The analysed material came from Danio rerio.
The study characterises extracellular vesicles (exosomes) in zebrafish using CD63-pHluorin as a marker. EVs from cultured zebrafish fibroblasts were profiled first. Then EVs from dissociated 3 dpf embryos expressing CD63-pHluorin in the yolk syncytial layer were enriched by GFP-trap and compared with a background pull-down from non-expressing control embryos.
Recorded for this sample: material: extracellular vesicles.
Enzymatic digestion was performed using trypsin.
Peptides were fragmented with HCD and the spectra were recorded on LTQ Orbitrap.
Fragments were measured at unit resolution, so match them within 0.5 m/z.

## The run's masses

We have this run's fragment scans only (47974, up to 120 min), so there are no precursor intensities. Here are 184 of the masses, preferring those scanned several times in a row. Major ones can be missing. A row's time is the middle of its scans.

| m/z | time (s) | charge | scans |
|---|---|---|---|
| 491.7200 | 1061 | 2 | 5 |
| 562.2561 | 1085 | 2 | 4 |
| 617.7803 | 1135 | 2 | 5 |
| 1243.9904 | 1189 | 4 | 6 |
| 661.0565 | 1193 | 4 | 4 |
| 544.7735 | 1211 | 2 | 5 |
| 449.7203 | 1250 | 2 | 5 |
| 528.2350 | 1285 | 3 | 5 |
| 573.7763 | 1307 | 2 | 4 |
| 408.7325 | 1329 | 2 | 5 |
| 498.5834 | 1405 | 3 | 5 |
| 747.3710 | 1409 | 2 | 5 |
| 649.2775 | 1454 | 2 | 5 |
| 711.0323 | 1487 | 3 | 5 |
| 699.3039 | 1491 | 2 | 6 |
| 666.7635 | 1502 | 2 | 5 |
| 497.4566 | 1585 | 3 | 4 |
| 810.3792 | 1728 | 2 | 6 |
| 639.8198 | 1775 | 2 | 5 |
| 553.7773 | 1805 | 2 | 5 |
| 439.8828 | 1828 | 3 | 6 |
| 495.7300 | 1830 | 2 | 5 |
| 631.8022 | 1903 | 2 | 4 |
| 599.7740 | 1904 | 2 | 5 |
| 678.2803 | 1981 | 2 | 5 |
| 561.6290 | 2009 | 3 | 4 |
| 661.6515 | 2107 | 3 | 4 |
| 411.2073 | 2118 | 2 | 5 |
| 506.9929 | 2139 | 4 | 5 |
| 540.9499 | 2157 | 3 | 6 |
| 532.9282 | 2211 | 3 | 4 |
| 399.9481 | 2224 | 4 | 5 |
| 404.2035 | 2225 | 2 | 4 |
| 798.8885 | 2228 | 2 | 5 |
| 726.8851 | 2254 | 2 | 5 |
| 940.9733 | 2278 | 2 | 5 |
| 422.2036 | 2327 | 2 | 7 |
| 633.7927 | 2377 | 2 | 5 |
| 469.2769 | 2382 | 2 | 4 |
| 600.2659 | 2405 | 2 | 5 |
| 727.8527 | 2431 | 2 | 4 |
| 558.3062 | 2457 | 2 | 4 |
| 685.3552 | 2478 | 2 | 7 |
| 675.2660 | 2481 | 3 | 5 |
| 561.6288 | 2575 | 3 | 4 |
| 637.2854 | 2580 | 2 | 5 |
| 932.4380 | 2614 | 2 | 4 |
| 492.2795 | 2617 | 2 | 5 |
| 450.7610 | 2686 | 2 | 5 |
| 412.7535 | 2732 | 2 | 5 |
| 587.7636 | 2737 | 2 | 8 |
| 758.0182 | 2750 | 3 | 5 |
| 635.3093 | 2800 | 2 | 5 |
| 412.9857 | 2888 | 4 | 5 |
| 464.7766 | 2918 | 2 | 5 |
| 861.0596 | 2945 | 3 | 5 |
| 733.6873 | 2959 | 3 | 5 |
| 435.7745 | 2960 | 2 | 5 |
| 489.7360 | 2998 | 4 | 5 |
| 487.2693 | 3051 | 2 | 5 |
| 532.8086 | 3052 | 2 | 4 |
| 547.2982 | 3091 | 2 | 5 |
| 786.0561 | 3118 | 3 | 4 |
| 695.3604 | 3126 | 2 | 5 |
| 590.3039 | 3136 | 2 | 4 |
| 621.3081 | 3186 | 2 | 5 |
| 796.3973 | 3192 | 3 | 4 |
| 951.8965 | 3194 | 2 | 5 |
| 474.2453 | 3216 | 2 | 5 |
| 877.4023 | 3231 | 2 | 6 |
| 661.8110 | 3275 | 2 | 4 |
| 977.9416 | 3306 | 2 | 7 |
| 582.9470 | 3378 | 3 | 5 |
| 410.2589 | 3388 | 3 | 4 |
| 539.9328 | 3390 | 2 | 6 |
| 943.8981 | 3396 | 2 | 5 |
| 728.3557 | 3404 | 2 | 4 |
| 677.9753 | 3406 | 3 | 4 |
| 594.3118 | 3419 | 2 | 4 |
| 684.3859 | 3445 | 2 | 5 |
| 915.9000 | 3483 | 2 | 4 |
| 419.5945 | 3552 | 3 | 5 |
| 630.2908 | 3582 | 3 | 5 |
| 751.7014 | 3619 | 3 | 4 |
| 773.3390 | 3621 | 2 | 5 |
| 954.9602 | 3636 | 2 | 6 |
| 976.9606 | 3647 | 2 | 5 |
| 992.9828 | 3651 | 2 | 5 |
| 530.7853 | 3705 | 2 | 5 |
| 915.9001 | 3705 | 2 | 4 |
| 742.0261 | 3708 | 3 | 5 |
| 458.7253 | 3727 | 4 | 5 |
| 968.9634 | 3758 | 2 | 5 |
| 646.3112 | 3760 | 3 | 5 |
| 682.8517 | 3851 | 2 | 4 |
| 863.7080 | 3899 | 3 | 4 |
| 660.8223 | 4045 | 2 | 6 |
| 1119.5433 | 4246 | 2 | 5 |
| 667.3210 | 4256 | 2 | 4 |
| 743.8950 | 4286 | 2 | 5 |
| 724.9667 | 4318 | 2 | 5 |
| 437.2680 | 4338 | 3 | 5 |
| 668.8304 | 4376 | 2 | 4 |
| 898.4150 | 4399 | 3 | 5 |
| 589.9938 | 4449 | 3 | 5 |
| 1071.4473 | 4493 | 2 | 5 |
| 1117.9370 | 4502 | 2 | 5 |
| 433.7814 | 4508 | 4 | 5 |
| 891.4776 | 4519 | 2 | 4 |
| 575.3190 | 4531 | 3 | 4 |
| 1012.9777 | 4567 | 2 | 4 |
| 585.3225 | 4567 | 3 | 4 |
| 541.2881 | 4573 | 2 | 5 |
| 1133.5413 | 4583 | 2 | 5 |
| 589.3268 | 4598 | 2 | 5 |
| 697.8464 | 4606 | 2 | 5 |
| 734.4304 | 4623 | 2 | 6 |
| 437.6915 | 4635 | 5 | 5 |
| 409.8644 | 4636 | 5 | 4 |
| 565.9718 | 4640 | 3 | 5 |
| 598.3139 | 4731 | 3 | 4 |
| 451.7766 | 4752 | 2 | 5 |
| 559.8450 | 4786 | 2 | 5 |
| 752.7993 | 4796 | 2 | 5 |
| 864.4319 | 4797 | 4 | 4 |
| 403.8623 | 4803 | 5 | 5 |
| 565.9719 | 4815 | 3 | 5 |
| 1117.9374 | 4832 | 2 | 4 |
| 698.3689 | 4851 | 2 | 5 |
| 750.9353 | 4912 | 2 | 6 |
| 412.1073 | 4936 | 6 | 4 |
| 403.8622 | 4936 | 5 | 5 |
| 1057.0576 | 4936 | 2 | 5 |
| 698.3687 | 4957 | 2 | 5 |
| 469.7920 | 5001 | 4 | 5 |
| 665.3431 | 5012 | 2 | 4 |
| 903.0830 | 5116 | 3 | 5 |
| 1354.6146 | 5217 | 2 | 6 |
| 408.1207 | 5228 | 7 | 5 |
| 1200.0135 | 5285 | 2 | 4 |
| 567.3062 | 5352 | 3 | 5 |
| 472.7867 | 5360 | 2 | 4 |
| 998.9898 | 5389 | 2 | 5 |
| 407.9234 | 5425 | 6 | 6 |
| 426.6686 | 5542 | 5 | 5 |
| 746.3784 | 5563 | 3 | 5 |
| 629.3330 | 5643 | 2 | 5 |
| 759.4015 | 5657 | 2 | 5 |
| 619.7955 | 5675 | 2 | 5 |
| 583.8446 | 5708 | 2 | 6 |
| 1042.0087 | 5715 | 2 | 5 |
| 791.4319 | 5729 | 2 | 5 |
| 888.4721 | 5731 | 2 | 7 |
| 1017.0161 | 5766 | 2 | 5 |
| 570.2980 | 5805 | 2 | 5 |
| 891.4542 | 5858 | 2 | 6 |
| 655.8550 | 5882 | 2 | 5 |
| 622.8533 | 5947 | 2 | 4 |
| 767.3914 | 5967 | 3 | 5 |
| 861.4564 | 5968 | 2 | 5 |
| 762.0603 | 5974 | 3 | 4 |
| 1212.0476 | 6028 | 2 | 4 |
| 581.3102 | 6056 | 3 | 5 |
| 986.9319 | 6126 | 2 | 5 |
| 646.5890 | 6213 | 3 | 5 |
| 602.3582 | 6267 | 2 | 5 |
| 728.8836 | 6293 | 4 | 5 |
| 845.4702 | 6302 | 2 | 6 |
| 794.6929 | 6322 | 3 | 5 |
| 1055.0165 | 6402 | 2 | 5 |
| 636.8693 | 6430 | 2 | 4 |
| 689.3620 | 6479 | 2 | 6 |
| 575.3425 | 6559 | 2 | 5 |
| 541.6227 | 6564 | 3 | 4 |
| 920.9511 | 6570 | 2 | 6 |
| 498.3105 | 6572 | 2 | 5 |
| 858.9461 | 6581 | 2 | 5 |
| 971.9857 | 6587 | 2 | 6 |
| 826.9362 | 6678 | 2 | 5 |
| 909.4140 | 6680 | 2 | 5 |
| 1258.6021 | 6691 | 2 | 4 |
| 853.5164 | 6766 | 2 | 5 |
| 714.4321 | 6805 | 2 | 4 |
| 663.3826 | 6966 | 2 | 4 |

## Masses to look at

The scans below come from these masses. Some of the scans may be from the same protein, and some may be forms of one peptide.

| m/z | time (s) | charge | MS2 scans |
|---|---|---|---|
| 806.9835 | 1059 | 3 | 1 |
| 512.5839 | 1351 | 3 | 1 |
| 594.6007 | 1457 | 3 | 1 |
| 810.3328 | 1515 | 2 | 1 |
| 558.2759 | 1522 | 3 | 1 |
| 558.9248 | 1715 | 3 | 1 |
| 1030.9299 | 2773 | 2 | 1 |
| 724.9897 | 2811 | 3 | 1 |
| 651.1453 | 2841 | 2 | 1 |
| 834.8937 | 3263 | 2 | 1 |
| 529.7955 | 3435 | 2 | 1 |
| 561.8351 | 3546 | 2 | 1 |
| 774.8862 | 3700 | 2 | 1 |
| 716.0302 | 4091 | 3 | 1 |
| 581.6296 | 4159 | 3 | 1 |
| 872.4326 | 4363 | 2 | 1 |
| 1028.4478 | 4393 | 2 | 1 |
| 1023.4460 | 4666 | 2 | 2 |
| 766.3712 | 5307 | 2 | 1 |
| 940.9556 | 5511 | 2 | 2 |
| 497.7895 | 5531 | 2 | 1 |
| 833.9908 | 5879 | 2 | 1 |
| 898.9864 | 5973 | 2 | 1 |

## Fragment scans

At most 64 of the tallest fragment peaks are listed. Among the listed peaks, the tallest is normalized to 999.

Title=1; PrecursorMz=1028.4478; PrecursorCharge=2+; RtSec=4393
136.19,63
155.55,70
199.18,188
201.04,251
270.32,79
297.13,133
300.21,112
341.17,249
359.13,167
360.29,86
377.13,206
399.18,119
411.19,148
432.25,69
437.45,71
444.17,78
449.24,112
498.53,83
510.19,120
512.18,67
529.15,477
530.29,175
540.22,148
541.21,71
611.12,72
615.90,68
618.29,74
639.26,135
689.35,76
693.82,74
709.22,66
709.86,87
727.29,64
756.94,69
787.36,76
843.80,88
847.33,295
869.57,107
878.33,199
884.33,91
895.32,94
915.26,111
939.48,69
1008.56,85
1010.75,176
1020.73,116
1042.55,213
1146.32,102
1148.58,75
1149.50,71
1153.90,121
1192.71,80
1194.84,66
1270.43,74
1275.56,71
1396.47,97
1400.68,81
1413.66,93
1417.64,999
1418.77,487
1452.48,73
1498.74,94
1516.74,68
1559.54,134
Peak assignments:
Imm-Y	136.19
b2-H2O	199.18
b3-H2O	359.13
b3	377.13
y3	432.25
y4	529.15
y4 iso1	530.29
b4	540.22
b4 iso1	541.21
a5	611.12
b5	639.26
y13²⁺	709.22
y7	878.33
y10	1148.58
y13-NH3	1400.68
y13	1417.64
y13 iso1	1418.77
y14-H2O	1498.74
y14	1516.74
Ranked matches:
#1 ESC[Carbamidomethyl]YVPATNGVFSDPC[Carbamidomethyl]PR: fairly confident
From: Uncharacterized protein LOC100126117 precursor (si:ch73-189n23.1, A0A8M1NG71)

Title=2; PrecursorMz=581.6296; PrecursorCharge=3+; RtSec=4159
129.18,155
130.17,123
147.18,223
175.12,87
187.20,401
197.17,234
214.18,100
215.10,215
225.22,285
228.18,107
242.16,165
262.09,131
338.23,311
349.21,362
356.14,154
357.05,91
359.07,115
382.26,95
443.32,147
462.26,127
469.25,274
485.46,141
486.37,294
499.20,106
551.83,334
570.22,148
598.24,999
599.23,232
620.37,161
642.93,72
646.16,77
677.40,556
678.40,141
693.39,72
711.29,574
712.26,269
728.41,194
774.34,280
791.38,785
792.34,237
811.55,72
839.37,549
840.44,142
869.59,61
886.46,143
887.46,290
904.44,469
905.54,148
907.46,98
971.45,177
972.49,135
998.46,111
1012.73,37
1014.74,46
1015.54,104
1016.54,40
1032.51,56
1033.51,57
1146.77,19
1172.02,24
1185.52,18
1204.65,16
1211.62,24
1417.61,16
Peak assignments:
y1-H2O	129.18
y1	147.18
y3²⁺	175.12
a2	197.17
b2	225.22
y2	262.09
b3	338.23
y3	349.21
b6²⁺	356.14
y4	462.26
b4	469.25
b5	598.24
b5 iso1	599.23
y6	620.37
y7	677.40
y7 iso1	678.40
b6-H2O	693.39
b6	711.29
b6 iso1	712.26
y8	791.38
y8 iso1	792.34
a7	811.55
b7	839.37
b7 iso1	840.44
y9-H2O	886.46
y9-NH3	887.46
y9	904.44
y9 iso1	905.54
y10-NH3	1015.54
y10-NH3 iso1	1016.54
y10	1032.51
Ranked matches:
#1 SHLMEIQLNGGTISDK: confident
From: Large ribosomal subunit protein uL3 (rpl3, Q6Q418)

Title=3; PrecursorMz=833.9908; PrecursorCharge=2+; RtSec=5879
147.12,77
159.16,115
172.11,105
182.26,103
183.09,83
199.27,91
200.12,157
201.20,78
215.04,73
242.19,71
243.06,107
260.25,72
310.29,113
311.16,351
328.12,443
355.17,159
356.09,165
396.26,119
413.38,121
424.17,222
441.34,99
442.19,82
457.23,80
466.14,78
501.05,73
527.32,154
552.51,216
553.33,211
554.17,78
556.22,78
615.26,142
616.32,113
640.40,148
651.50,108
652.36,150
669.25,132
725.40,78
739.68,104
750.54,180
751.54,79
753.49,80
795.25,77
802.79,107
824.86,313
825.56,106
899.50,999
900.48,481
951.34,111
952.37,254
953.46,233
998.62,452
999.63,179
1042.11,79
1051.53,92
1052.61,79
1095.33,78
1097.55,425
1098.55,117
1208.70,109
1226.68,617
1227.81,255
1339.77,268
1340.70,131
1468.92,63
Peak assignments: no assignments
Ranked matches: unassigned

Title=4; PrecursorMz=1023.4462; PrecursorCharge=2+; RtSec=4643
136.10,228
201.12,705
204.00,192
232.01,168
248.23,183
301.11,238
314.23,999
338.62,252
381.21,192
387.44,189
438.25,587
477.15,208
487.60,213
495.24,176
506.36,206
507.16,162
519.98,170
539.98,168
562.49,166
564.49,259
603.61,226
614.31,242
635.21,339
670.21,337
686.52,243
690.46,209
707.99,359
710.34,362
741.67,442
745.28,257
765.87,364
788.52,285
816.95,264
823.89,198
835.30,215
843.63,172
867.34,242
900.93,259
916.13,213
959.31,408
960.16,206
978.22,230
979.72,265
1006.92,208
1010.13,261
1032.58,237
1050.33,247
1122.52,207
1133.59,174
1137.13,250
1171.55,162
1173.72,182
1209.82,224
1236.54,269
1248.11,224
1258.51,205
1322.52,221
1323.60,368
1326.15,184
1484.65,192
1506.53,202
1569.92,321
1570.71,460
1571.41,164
Peak assignments:
Imm-Y	136.10
b2	201.12
b3	314.23
y3	381.21
y4	438.25
b4	477.15
b5	564.49
y6	686.52
y13²⁺	741.67
y12	1322.52
y14	1569.92
Ranked matches:
#1 SLLYSC[Carbamidomethyl]SGM[Oxidation]EDTTFGYAK: confident
From: Sodium/potassium-transporting ATPase subunit beta (atp1b3a, Q8QHI1)

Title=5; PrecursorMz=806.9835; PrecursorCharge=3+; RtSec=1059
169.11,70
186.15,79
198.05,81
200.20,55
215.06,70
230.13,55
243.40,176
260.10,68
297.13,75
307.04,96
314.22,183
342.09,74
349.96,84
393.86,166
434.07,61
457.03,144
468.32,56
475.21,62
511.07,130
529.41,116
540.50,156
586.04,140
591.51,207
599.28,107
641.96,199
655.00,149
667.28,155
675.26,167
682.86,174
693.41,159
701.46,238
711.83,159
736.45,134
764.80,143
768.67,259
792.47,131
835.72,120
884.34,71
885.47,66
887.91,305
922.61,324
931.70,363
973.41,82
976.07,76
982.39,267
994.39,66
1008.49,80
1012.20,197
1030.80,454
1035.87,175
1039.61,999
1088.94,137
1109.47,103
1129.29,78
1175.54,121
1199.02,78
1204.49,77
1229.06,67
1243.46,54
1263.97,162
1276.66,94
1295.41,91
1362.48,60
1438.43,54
Peak assignments:
b3	186.15
a4	215.06
y2	307.04
b5	342.09
y3	393.86
b6	457.03
b11²⁺	475.21
y17³⁺	655.00
y11²⁺	667.28
y18³⁺	693.41
b16²⁺	768.67
y7	884.34
y15²⁺	887.91
y16-H2O²⁺ or y16-NH3²⁺	922.61
y16²⁺	931.70
y8-H2O	994.39
y8	1012.20
y18-NH3²⁺ or y18-H2O²⁺	1030.80
y18²⁺	1039.61
y19²⁺	1088.94
y9	1175.54
Ranked matches:
#1 GGAGVDTSC[Carbamidomethyl]SGHGTYQQDSC[Carbamidomethyl]SC[Carbamidomethyl]K: confident
From: Tenascin N (tnn, F1QSR3)

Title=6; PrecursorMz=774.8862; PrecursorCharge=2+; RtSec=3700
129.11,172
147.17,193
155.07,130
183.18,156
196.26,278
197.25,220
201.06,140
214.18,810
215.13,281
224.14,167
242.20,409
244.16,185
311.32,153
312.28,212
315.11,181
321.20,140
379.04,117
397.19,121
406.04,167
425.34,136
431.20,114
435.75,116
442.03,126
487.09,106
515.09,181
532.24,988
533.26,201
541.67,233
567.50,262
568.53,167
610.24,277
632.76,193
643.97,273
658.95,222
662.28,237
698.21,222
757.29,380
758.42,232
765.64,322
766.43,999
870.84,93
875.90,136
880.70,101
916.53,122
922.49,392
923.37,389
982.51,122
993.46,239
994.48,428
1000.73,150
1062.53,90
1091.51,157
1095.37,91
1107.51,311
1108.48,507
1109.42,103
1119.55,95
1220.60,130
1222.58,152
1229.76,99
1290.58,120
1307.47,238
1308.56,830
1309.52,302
Peak assignments:
y1-H2O	129.11
y1	147.17
a2	214.18
b2-H2O	224.14
b2	242.20
y3	321.20
y5	532.24
y5 iso1	533.26
b6-NH3	610.24
precursor-H2O²⁺	765.64
y8	922.49
y9	993.46
y10	1107.51
y11	1220.60
y12-NH3	1290.58
Ranked matches:
#1 QISINAFNEPNSSK: confident
From: SWI/SNF-related matrix-associated actin-dependent regulator of chromatin subfamily A member 5 (smarca5, B8A552)

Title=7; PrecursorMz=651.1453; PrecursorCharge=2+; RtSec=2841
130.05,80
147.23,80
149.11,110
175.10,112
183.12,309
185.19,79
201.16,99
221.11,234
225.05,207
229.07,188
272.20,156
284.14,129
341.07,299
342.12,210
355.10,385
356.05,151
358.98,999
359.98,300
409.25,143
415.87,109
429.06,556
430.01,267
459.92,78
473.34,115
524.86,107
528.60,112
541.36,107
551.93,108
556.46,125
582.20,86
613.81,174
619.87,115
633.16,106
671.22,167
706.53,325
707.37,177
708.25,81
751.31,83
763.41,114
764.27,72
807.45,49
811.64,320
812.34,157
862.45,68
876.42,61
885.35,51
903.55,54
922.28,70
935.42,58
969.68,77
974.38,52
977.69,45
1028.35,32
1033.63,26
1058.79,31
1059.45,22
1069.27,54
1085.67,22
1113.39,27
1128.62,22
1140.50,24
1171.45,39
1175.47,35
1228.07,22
Peak assignments: no assignments
Ranked matches: unassigned

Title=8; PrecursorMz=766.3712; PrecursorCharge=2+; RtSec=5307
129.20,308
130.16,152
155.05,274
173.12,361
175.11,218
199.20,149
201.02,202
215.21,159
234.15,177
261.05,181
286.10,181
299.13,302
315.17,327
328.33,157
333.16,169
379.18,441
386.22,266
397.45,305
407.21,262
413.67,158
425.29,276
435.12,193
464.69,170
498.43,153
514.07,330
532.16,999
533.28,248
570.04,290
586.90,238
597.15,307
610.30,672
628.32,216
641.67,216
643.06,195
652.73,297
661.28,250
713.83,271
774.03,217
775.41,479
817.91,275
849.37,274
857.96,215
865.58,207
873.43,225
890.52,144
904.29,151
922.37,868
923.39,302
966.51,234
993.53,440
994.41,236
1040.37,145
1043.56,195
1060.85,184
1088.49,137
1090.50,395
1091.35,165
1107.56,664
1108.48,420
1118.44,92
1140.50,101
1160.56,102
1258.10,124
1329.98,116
Relative to scan 6, this peptide measures about 17.03 Da lighter. The peaks in common include scan 6's y5, y8, y9 and y10.
Peak assignments:
y1-H2O	129.20
y2	234.15
b4-H2O	407.21
b4	425.29
y4	435.12
y5	532.16
y5 iso1	533.28
b6	610.30
y6	661.28
y7	775.41
y8	922.37
y8 iso1	923.39
y9	993.53
y9 iso1	994.41
y10-NH3	1090.50
y10-NH3 iso1	1091.35
y10	1107.56
y10 iso1	1108.48
Ranked matches:
#1 [Gln->pyro-Glu]-QISINAFNEPNSSK: confident
From: SWI/SNF-related matrix-associated actin-dependent regulator of chromatin subfamily A member 5 (smarca5, B8A552)

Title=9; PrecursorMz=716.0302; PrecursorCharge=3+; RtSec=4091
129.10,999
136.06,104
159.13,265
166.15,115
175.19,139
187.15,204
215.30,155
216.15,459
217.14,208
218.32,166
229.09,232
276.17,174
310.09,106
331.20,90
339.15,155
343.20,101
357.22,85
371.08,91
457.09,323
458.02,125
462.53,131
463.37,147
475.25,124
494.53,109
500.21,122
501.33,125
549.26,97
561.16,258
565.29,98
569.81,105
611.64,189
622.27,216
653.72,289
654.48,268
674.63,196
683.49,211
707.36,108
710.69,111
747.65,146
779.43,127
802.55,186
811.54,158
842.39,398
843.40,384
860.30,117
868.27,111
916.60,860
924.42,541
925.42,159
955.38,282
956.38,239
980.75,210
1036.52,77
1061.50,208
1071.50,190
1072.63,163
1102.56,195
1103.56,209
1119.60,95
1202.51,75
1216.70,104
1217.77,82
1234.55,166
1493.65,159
Peak assignments:
Imm-Y	136.06
a2	159.13
y1	175.19
b2	187.15
b8²⁺	457.09
y5	561.16
y15³⁺ or b10²⁺	611.64
y12²⁺	747.65
y13-H2O²⁺	802.55
y13²⁺	811.54
y14²⁺	868.27
y15²⁺	916.60
y8	924.42
y8 iso1	925.42
y16²⁺	980.75
y9	1071.50
y9 iso1	1072.63
y10	1234.55
y12	1493.65
Ranked matches:
#1 SVKPLQMQYFPHEGTIDR: confident
From: Sodium/potassium-transporting ATPase subunit beta (atp1b3a, Q8QHI1)

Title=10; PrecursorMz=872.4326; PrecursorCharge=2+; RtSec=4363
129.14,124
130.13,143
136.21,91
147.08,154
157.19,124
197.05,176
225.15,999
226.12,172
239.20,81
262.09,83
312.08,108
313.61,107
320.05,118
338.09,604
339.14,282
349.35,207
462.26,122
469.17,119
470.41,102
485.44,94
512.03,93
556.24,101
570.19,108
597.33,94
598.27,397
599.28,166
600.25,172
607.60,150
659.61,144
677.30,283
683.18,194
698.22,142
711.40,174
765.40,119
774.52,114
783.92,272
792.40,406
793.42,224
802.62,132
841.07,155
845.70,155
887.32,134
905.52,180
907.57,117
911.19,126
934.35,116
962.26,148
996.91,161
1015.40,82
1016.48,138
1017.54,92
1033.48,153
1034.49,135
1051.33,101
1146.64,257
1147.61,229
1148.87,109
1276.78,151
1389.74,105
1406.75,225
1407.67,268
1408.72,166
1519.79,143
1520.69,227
Compared with scan 2, this peptide measures about 0.98 Da heavier. Recurring here: that scan's b4, b5, b6, y1, y2, y3, y4 and y7.
Peak assignments:
y1-H2O	129.14
y1-NH3	130.13
y1	147.08
a2	197.05
b2	225.15
y2	262.09
b3	338.09
y3	349.35
y4	462.26
b4	469.17
b5	598.27
b5 iso1	599.28
y7	677.30
b6	711.40
y8	792.40
y8 iso1	793.42
y9	905.52
y10-NH3	1016.48
y10-NH3 iso1	1017.54
y10	1033.48
y11	1146.64
y11 iso1	1147.61
y13-NH3	1389.74
y13	1406.75
y14	1519.79
Ranked matches:
#1 SHLMEIQLN[Deamidated]GGTISDK: confident
From: Large ribosomal subunit protein uL3 (rpl3, Q6Q418)

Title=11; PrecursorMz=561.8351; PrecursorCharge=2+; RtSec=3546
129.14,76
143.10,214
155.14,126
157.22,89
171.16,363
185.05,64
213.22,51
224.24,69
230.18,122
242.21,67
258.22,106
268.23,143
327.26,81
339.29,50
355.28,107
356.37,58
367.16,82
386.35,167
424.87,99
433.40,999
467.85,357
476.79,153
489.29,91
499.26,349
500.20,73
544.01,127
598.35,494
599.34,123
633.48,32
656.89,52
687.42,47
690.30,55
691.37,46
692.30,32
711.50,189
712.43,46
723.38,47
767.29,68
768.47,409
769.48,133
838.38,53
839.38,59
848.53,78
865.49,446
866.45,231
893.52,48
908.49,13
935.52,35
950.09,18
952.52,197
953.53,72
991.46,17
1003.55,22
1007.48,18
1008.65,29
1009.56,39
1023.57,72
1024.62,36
Peak assignments:
a2	143.10
b2	171.16
y2-NH3	213.22
y2 or a3	230.18
b3	258.22
a4	327.26
b4	355.28
y3	386.35
y8²⁺	433.40
y9-H2O²⁺	467.85
y9²⁺	476.79
y4	499.26
y4 iso1	500.20
y5	598.35
y5 iso1	599.34
y6	711.50
y6 iso1	712.43
y7	768.47
y7 iso1	769.48
y8-NH3	848.53
y8	865.49
y8 iso1	866.45
b9	893.52
y9-NH3	935.52
y9	952.52
y9 iso1	953.53
y10	1023.57
y10 iso1	1024.62
Ranked matches:
#1 VASPGLVIRPN: confident
From: Sodium/potassium-transporting ATPase subunit beta (atp1b3a, Q8QHI1)

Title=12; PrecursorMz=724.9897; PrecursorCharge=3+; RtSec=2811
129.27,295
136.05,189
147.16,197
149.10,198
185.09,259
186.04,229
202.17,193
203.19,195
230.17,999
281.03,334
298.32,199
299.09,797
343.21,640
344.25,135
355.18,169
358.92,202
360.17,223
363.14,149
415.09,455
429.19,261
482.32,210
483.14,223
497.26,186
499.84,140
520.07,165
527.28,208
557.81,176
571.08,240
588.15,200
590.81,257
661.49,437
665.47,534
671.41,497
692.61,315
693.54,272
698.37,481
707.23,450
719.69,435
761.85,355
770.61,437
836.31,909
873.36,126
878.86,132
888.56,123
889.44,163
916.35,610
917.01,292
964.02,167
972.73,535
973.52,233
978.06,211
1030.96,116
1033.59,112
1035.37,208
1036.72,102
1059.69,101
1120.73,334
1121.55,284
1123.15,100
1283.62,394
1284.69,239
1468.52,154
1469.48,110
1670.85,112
Peak assignments:
Imm-Y	136.05
y1	147.16
a2	202.17
b2	230.17
b3	343.21
b9²⁺	527.28
y15³⁺	557.81
b10²⁺	571.08
y6	661.49
y14²⁺	770.61
y15²⁺	836.31
b8-NH3	873.36
y16²⁺	916.35
y17²⁺	972.73
y9	1033.59
y10	1120.73
y10 iso1	1121.55
y11	1283.62
y11 iso1	1284.69
y15	1670.85
Ranked matches:
#1 NDLC[Carbamidomethyl]MAGQYSEQDGESLKK: confident
From: Sodium/potassium-transporting ATPase subunit beta (atp1b3a, Q8QHI1)

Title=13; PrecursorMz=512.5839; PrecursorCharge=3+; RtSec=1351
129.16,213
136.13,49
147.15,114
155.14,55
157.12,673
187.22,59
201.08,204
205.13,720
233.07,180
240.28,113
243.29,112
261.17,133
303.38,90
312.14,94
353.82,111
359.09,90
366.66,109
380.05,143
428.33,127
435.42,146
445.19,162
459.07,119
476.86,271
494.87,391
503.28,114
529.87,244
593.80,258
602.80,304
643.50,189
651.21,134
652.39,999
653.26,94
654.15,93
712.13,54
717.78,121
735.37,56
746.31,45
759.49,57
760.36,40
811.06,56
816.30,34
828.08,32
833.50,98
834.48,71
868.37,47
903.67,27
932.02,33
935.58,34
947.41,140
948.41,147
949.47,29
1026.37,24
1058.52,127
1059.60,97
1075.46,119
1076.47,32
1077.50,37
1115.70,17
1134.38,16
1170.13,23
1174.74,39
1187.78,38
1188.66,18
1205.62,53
Peak assignments:
y1-H2O	129.16
y1	147.15
a2	205.13
b2	233.07
y2	261.17
y11³⁺	435.42
y10-H2O²⁺	593.80
y10²⁺	602.80
y11-H2O²⁺	643.50
y11²⁺	652.39
y12²⁺	717.78
y6	746.31
y7-NH3	816.30
y7	833.50
y8	947.41
y9-NH3	1058.52
y9-NH3 iso1	1059.60
y9	1075.46
y9 iso1	1076.47
Ranked matches:
#1 TMVEQNSDELKNK: confident
From: Apolipoprotein Ea (apoea, Q503V2)

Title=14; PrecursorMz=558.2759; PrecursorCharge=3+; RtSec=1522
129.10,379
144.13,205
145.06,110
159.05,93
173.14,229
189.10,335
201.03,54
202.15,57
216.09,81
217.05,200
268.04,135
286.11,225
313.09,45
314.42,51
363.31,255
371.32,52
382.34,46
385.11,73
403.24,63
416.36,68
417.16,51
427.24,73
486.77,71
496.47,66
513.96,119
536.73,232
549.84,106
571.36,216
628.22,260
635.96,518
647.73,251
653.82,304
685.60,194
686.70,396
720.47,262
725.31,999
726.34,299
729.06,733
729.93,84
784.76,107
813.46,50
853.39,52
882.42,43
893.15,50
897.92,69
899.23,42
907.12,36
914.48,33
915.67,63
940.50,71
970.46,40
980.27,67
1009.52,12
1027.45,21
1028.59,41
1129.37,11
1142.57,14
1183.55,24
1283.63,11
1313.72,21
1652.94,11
Peak assignments:
y3²⁺	173.14
a2	189.10
b4²⁺	202.15
b2	217.05
b3-H2O	286.11
y7²⁺	363.31
b4-H2O	385.11
b4	403.24
y4	416.36
y8²⁺	427.24
y11²⁺	571.36
y6	628.22
y12²⁺	635.96
y13²⁺	685.60
y7	725.31
y7 iso1	726.34
y14²⁺	729.06
y8	853.39
y9	940.50
y10	1027.45
b11	1142.57
Ranked matches:
#1 DTSVENSSKPPDAVAR: confident
From: Transmembrane protein 87A-like isoform X1 (wu:fc14d01, A0AB32T8B2)

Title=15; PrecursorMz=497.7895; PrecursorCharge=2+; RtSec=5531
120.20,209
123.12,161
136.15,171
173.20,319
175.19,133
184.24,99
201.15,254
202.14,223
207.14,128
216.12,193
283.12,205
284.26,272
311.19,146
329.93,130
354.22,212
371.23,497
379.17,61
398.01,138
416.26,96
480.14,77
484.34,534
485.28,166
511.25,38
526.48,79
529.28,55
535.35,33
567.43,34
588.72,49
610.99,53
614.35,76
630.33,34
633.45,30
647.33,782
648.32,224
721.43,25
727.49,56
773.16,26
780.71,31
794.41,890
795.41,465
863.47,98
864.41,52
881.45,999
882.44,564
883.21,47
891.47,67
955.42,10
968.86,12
Peak assignments:
Imm-F	120.20
Imm-Y	136.15
a2	173.20
y1	175.19
b2	201.15
y3-NH3	354.22
y3	371.23
y6²⁺	398.01
y4	484.34
y4 iso1	485.28
b4	511.25
y5-NH3	630.33
y5	647.33
y5 iso1	648.32
b6	721.43
y6	794.41
y6 iso1	795.41
y7-H2O	863.47
y7	881.45
y7 iso1	882.44
Ranked matches:
#1 ISFYLPVR: confident
From: Tmed10 protein (tmed10, Q6NWI7)

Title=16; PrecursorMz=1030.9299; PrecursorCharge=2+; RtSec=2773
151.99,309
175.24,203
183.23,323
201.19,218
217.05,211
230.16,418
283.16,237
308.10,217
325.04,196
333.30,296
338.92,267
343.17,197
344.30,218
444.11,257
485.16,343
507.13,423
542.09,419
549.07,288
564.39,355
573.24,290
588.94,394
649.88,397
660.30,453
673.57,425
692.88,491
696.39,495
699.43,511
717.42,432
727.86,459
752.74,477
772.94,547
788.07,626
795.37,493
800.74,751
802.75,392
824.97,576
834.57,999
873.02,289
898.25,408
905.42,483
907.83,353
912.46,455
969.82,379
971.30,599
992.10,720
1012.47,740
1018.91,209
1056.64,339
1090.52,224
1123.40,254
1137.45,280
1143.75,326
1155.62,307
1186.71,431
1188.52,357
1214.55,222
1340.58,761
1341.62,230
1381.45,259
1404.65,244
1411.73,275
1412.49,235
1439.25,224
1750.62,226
Peak assignments:
b2	230.16
b3-H2O	325.04
b3	343.17
b4-H2O	485.16
y8	905.42
y10-H2O	1137.45
y10	1155.62
y12	1340.58
y12 iso1	1341.62
y13	1411.73
Ranked matches:
#1 NDLC[Carbamidomethyl]M[Oxidation]AGQYSEQDGESLK: fairly confident
From: Sodium/potassium-transporting ATPase subunit beta (atp1b3a, Q8QHI1)

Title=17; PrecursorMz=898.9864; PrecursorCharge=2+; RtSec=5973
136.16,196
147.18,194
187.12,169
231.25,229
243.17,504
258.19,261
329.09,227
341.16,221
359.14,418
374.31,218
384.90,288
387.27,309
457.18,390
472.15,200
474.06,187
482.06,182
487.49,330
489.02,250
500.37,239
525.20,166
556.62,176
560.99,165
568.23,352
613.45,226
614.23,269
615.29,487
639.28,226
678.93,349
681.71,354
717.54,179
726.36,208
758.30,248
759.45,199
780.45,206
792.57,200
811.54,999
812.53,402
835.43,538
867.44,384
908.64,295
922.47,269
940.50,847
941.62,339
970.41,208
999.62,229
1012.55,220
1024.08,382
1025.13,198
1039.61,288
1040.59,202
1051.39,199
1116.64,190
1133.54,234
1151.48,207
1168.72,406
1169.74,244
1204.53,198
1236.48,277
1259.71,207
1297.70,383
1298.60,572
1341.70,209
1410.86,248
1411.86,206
Peak assignments:
y1	147.18
b3	258.19
a4	359.14
y3	374.31
b4	387.27
a5	472.15
y4	487.49
b5	500.37
y5	615.29
b7	758.30
y7	811.54
y7 iso1	812.53
y8-H2O	922.47
y8	940.50
y8 iso1	941.62
y9	1039.61
y9 iso1	1040.59
y10	1168.72
y10 iso1	1169.74
y11	1297.70
y12	1410.86
y12 iso1	1411.86
Ranked matches:
#1 SGIELEEVEPVQINLK: confident
From: Monocarboxylate transporter 7 (slc16a6a, H6WYF6)

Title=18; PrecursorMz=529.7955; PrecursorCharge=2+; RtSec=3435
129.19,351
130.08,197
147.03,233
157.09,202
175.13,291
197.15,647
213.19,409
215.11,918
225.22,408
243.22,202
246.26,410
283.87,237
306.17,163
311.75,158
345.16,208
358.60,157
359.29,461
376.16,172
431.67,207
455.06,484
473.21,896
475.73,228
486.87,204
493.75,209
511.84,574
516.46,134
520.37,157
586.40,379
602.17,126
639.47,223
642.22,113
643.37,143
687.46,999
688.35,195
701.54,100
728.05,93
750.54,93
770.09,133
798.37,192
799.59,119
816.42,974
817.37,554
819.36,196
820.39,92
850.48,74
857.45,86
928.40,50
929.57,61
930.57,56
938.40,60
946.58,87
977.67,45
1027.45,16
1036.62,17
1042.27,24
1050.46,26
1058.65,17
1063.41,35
Peak assignments:
y1-H2O	157.09
y1	175.13
a2	215.11
b2-H2O	225.22
b2	243.22
y2	246.26
y3	359.29
y4 or b4	473.21
y5	586.40
y6	687.46
y6 iso1	688.35
y7	816.42
y7 iso1	817.37
y8	929.57
Ranked matches:
#1 EIETLNIAR: confident
From: Titin isoform X1 (ttn.2, A0AC58GHF7)

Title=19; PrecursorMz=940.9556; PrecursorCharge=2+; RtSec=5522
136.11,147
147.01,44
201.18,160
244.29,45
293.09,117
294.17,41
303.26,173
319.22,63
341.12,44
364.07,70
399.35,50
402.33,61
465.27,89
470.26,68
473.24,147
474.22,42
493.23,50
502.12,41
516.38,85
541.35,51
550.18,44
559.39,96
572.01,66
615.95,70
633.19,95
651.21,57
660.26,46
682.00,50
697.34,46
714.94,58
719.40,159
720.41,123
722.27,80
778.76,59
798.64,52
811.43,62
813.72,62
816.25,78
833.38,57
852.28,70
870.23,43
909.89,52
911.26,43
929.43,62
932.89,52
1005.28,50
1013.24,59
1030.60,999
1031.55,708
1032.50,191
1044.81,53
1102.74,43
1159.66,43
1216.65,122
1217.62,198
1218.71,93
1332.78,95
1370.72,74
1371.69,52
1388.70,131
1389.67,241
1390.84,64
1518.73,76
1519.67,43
Peak assignments:
Imm-Y	136.11
b2	201.18
y3	303.26
b3	364.07
y4	402.33
a4	465.27
y5	473.24
y5 iso1	474.22
b4	493.23
b5	550.18
y7	719.40
b7	722.27
b8-H2O	833.38
y10	1030.60
y10 iso1	1031.55
y11	1159.66
y12	1216.65
y14-H2O	1370.72
y14	1388.70
Ranked matches:
#1 AEYEGDGEPTIFVAVAGR: confident
From: Bifunctional phosphoribosylaminoimidazole carboxylase/phosphoribosylaminoimidazole succinocarboxamide synthetase isoform X1 (paics, A0AB32TF25)

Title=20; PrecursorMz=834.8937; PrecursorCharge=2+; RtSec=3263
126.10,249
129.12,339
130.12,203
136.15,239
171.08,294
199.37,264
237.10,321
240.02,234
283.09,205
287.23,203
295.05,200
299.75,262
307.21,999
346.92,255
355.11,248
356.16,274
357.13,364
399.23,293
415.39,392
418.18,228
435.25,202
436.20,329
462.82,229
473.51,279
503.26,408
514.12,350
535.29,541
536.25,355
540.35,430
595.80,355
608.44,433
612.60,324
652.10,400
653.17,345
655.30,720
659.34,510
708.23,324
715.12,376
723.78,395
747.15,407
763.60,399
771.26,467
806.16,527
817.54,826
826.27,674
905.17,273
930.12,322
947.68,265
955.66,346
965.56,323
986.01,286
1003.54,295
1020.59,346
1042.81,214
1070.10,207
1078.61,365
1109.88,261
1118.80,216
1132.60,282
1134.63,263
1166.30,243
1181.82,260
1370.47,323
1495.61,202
Peak assignments:
y1-H2O	129.12
Imm-Y	136.15
b2-NH3	283.09
y2	307.21
b3	415.39
y3-H2O	418.18
y3	436.20
y4	535.29
precursor-H2O²⁺	826.27
b8-H2O	1003.54
b9	1134.63
Ranked matches:
#1 K[Acetyl]EDYNSELIVEC[Carbamidomethyl]K: doubtful
From: Sodium/potassium-transporting ATPase subunit beta (atp1b3a, Q8QHI1), if the peptide is right

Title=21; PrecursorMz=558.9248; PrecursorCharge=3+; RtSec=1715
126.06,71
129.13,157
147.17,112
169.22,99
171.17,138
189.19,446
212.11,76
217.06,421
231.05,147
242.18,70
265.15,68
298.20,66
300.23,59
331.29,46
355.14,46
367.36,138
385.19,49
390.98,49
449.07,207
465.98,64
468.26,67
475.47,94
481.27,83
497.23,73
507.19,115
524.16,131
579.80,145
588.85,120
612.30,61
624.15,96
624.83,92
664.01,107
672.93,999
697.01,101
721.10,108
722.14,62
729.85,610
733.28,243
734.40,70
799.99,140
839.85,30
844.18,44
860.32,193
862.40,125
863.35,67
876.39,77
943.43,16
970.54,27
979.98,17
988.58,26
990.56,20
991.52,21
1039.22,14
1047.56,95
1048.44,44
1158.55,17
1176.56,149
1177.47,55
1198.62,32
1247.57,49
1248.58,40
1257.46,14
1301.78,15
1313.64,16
Peak assignments:
y1-H2O	129.13
y1	147.17
a2	189.19
b2	217.06
y6²⁺	367.36
y12³⁺	449.07
y4	507.19
y9²⁺ or y14-H2O³⁺	524.16
y10-H2O²⁺	579.80
y10²⁺	588.85
y11²⁺	624.15
y12-H2O²⁺	664.01
y12²⁺	672.93
y13²⁺	729.85
y6	733.28
y6 iso1	734.40
y7	862.40
y7 iso1	863.35
y8	990.56
y9	1047.56
y9 iso1	1048.44
y10	1176.56
y10 iso1	1177.47
y11	1247.57
y11 iso1	1248.58
Ranked matches:
#1 SENPAEGKEPESSWK: confident
From: Sodium/potassium-transporting ATPase subunit beta (atp1b3a, Q8QHI1)

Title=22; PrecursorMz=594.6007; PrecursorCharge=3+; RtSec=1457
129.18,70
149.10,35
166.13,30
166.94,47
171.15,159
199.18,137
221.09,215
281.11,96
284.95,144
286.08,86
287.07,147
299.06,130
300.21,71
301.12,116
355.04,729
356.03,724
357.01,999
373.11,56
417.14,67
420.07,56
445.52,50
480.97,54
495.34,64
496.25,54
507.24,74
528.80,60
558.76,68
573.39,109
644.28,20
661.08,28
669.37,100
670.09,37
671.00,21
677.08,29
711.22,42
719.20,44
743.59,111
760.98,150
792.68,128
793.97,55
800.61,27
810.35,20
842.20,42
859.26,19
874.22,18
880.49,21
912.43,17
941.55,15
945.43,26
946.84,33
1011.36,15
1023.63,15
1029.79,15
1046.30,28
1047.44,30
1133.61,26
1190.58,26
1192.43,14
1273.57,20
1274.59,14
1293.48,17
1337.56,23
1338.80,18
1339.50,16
Peak assignments:
y1-H2O	129.18
a2	171.15
b2	199.18
b4	445.52
y14³⁺	528.80
y4	573.39
y5	644.28
y12²⁺	669.37
y6	743.59
y14²⁺	792.68
y15²⁺	842.20
y8	945.43
y10	1133.61
y11	1190.58
y12	1337.56
Ranked matches:
#1 VVVM[Oxidation]M[Oxidation]GSTSDVAHC[Carbamidomethyl]EK: confident
From: Bifunctional phosphoribosylaminoimidazole carboxylase/phosphoribosylaminoimidazole succinocarboxamide synthetase isoform X1 (paics, A0AB32TF25)

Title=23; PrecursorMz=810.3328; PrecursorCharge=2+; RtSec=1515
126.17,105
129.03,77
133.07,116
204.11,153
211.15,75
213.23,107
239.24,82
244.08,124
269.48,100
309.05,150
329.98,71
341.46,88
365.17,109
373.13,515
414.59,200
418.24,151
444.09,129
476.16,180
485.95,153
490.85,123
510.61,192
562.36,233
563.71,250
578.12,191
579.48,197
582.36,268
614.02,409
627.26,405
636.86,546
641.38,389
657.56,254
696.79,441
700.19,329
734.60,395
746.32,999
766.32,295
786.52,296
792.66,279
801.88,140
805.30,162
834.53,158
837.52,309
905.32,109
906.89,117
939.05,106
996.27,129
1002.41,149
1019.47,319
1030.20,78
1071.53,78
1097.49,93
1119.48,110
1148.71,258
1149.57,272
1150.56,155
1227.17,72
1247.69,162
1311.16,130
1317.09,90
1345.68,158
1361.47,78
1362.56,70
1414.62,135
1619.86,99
Peak assignments:
a1	133.07
b3	373.13
y9²⁺	510.61
b7	786.52
y7	834.53
y8	905.32
y9	1019.47
y10	1148.71
y11	1247.69
y12-NH3	1345.68
Ranked matches:
#1 C[Carbamidomethyl]PDVENAENADTER: fairly confident
From: Phospholipid phosphatase 2 (plpp2a, E7F890)

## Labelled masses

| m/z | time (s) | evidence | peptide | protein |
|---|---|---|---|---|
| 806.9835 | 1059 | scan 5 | GGAGVDTSC[Carbamidomethyl]SGHGTYQQDSC[Carbamidomethyl]SC[Carbamidomethyl]K | tnn |
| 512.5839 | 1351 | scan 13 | TMVEQNSDELKNK | apoea |
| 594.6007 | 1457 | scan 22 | VVVM[Oxidation]M[Oxidation]GSTSDVAHC[Carbamidomethyl]EK | paics |
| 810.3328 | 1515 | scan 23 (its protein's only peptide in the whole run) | C[Carbamidomethyl]PDVENAENADTER | plpp2a (rests on one peptide) |
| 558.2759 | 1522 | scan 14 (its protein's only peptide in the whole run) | DTSVENSSKPPDAVAR | wu:fc14d01 (rests on one peptide) |
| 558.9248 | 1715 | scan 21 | SENPAEGKEPESSWK | atp1b3a |
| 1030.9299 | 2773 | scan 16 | NDLC[Carbamidomethyl]M[Oxidation]AGQYSEQDGESLK | atp1b3a |
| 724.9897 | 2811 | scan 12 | NDLC[Carbamidomethyl]MAGQYSEQDGESLKK | atp1b3a |
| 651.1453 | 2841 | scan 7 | not assigned | - |
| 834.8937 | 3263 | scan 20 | K[Acetyl]EDYNSELIVEC[Carbamidomethyl]K (only a guess) | atp1b3a, if the peptide is right |
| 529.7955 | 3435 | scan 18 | EIETLNIAR | ttn.2 |
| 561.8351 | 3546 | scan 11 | VASPGLVIRPN | atp1b3a |
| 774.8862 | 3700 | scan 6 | QISINAFNEPNSSK | smarca5 |
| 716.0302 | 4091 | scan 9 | SVKPLQMQYFPHEGTIDR | atp1b3a |
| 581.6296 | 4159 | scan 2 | SHLMEIQLNGGTISDK | rpl3 |
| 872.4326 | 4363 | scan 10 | SHLMEIQLN[Deamidated]GGTISDK | rpl3 |
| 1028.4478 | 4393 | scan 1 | ESC[Carbamidomethyl]YVPATNGVFSDPC[Carbamidomethyl]PR | si:ch73-189n23.1 |
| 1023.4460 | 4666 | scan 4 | SLLYSC[Carbamidomethyl]SGM[Oxidation]EDTTFGYAK | atp1b3a |
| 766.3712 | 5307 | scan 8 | [Gln->pyro-Glu]-QISINAFNEPNSSK | smarca5 |
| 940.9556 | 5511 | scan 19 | AEYEGDGEPTIFVAVAGR | paics |
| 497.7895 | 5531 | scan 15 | ISFYLPVR | tmed10 |
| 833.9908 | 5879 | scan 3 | not assigned | - |
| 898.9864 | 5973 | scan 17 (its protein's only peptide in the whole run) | SGIELEEVEPVQINLK | slc16a6a (rests on one peptide) |

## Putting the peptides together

- Scans 4, 9, 11, 12, 16 and 21: 6 peptides of Sodium/potassium-transporting ATPase subunit beta (atp1b3a, Q8QHI1). These scans cover residues 5-19, 78-88, 124-142, 149-166 and 195-212 of its 278 residues. Scan 20 may belong here too.
- Scans 19 and 22: 2 peptides of Bifunctional phosphoribosylaminoimidazole carboxylase/phosphoribosylaminoimidazole succinocarboxamide synthetase isoform X1 (paics, A0AB32TF25). These scans cover residues 885-900 and 931-948 of its 1042 residues.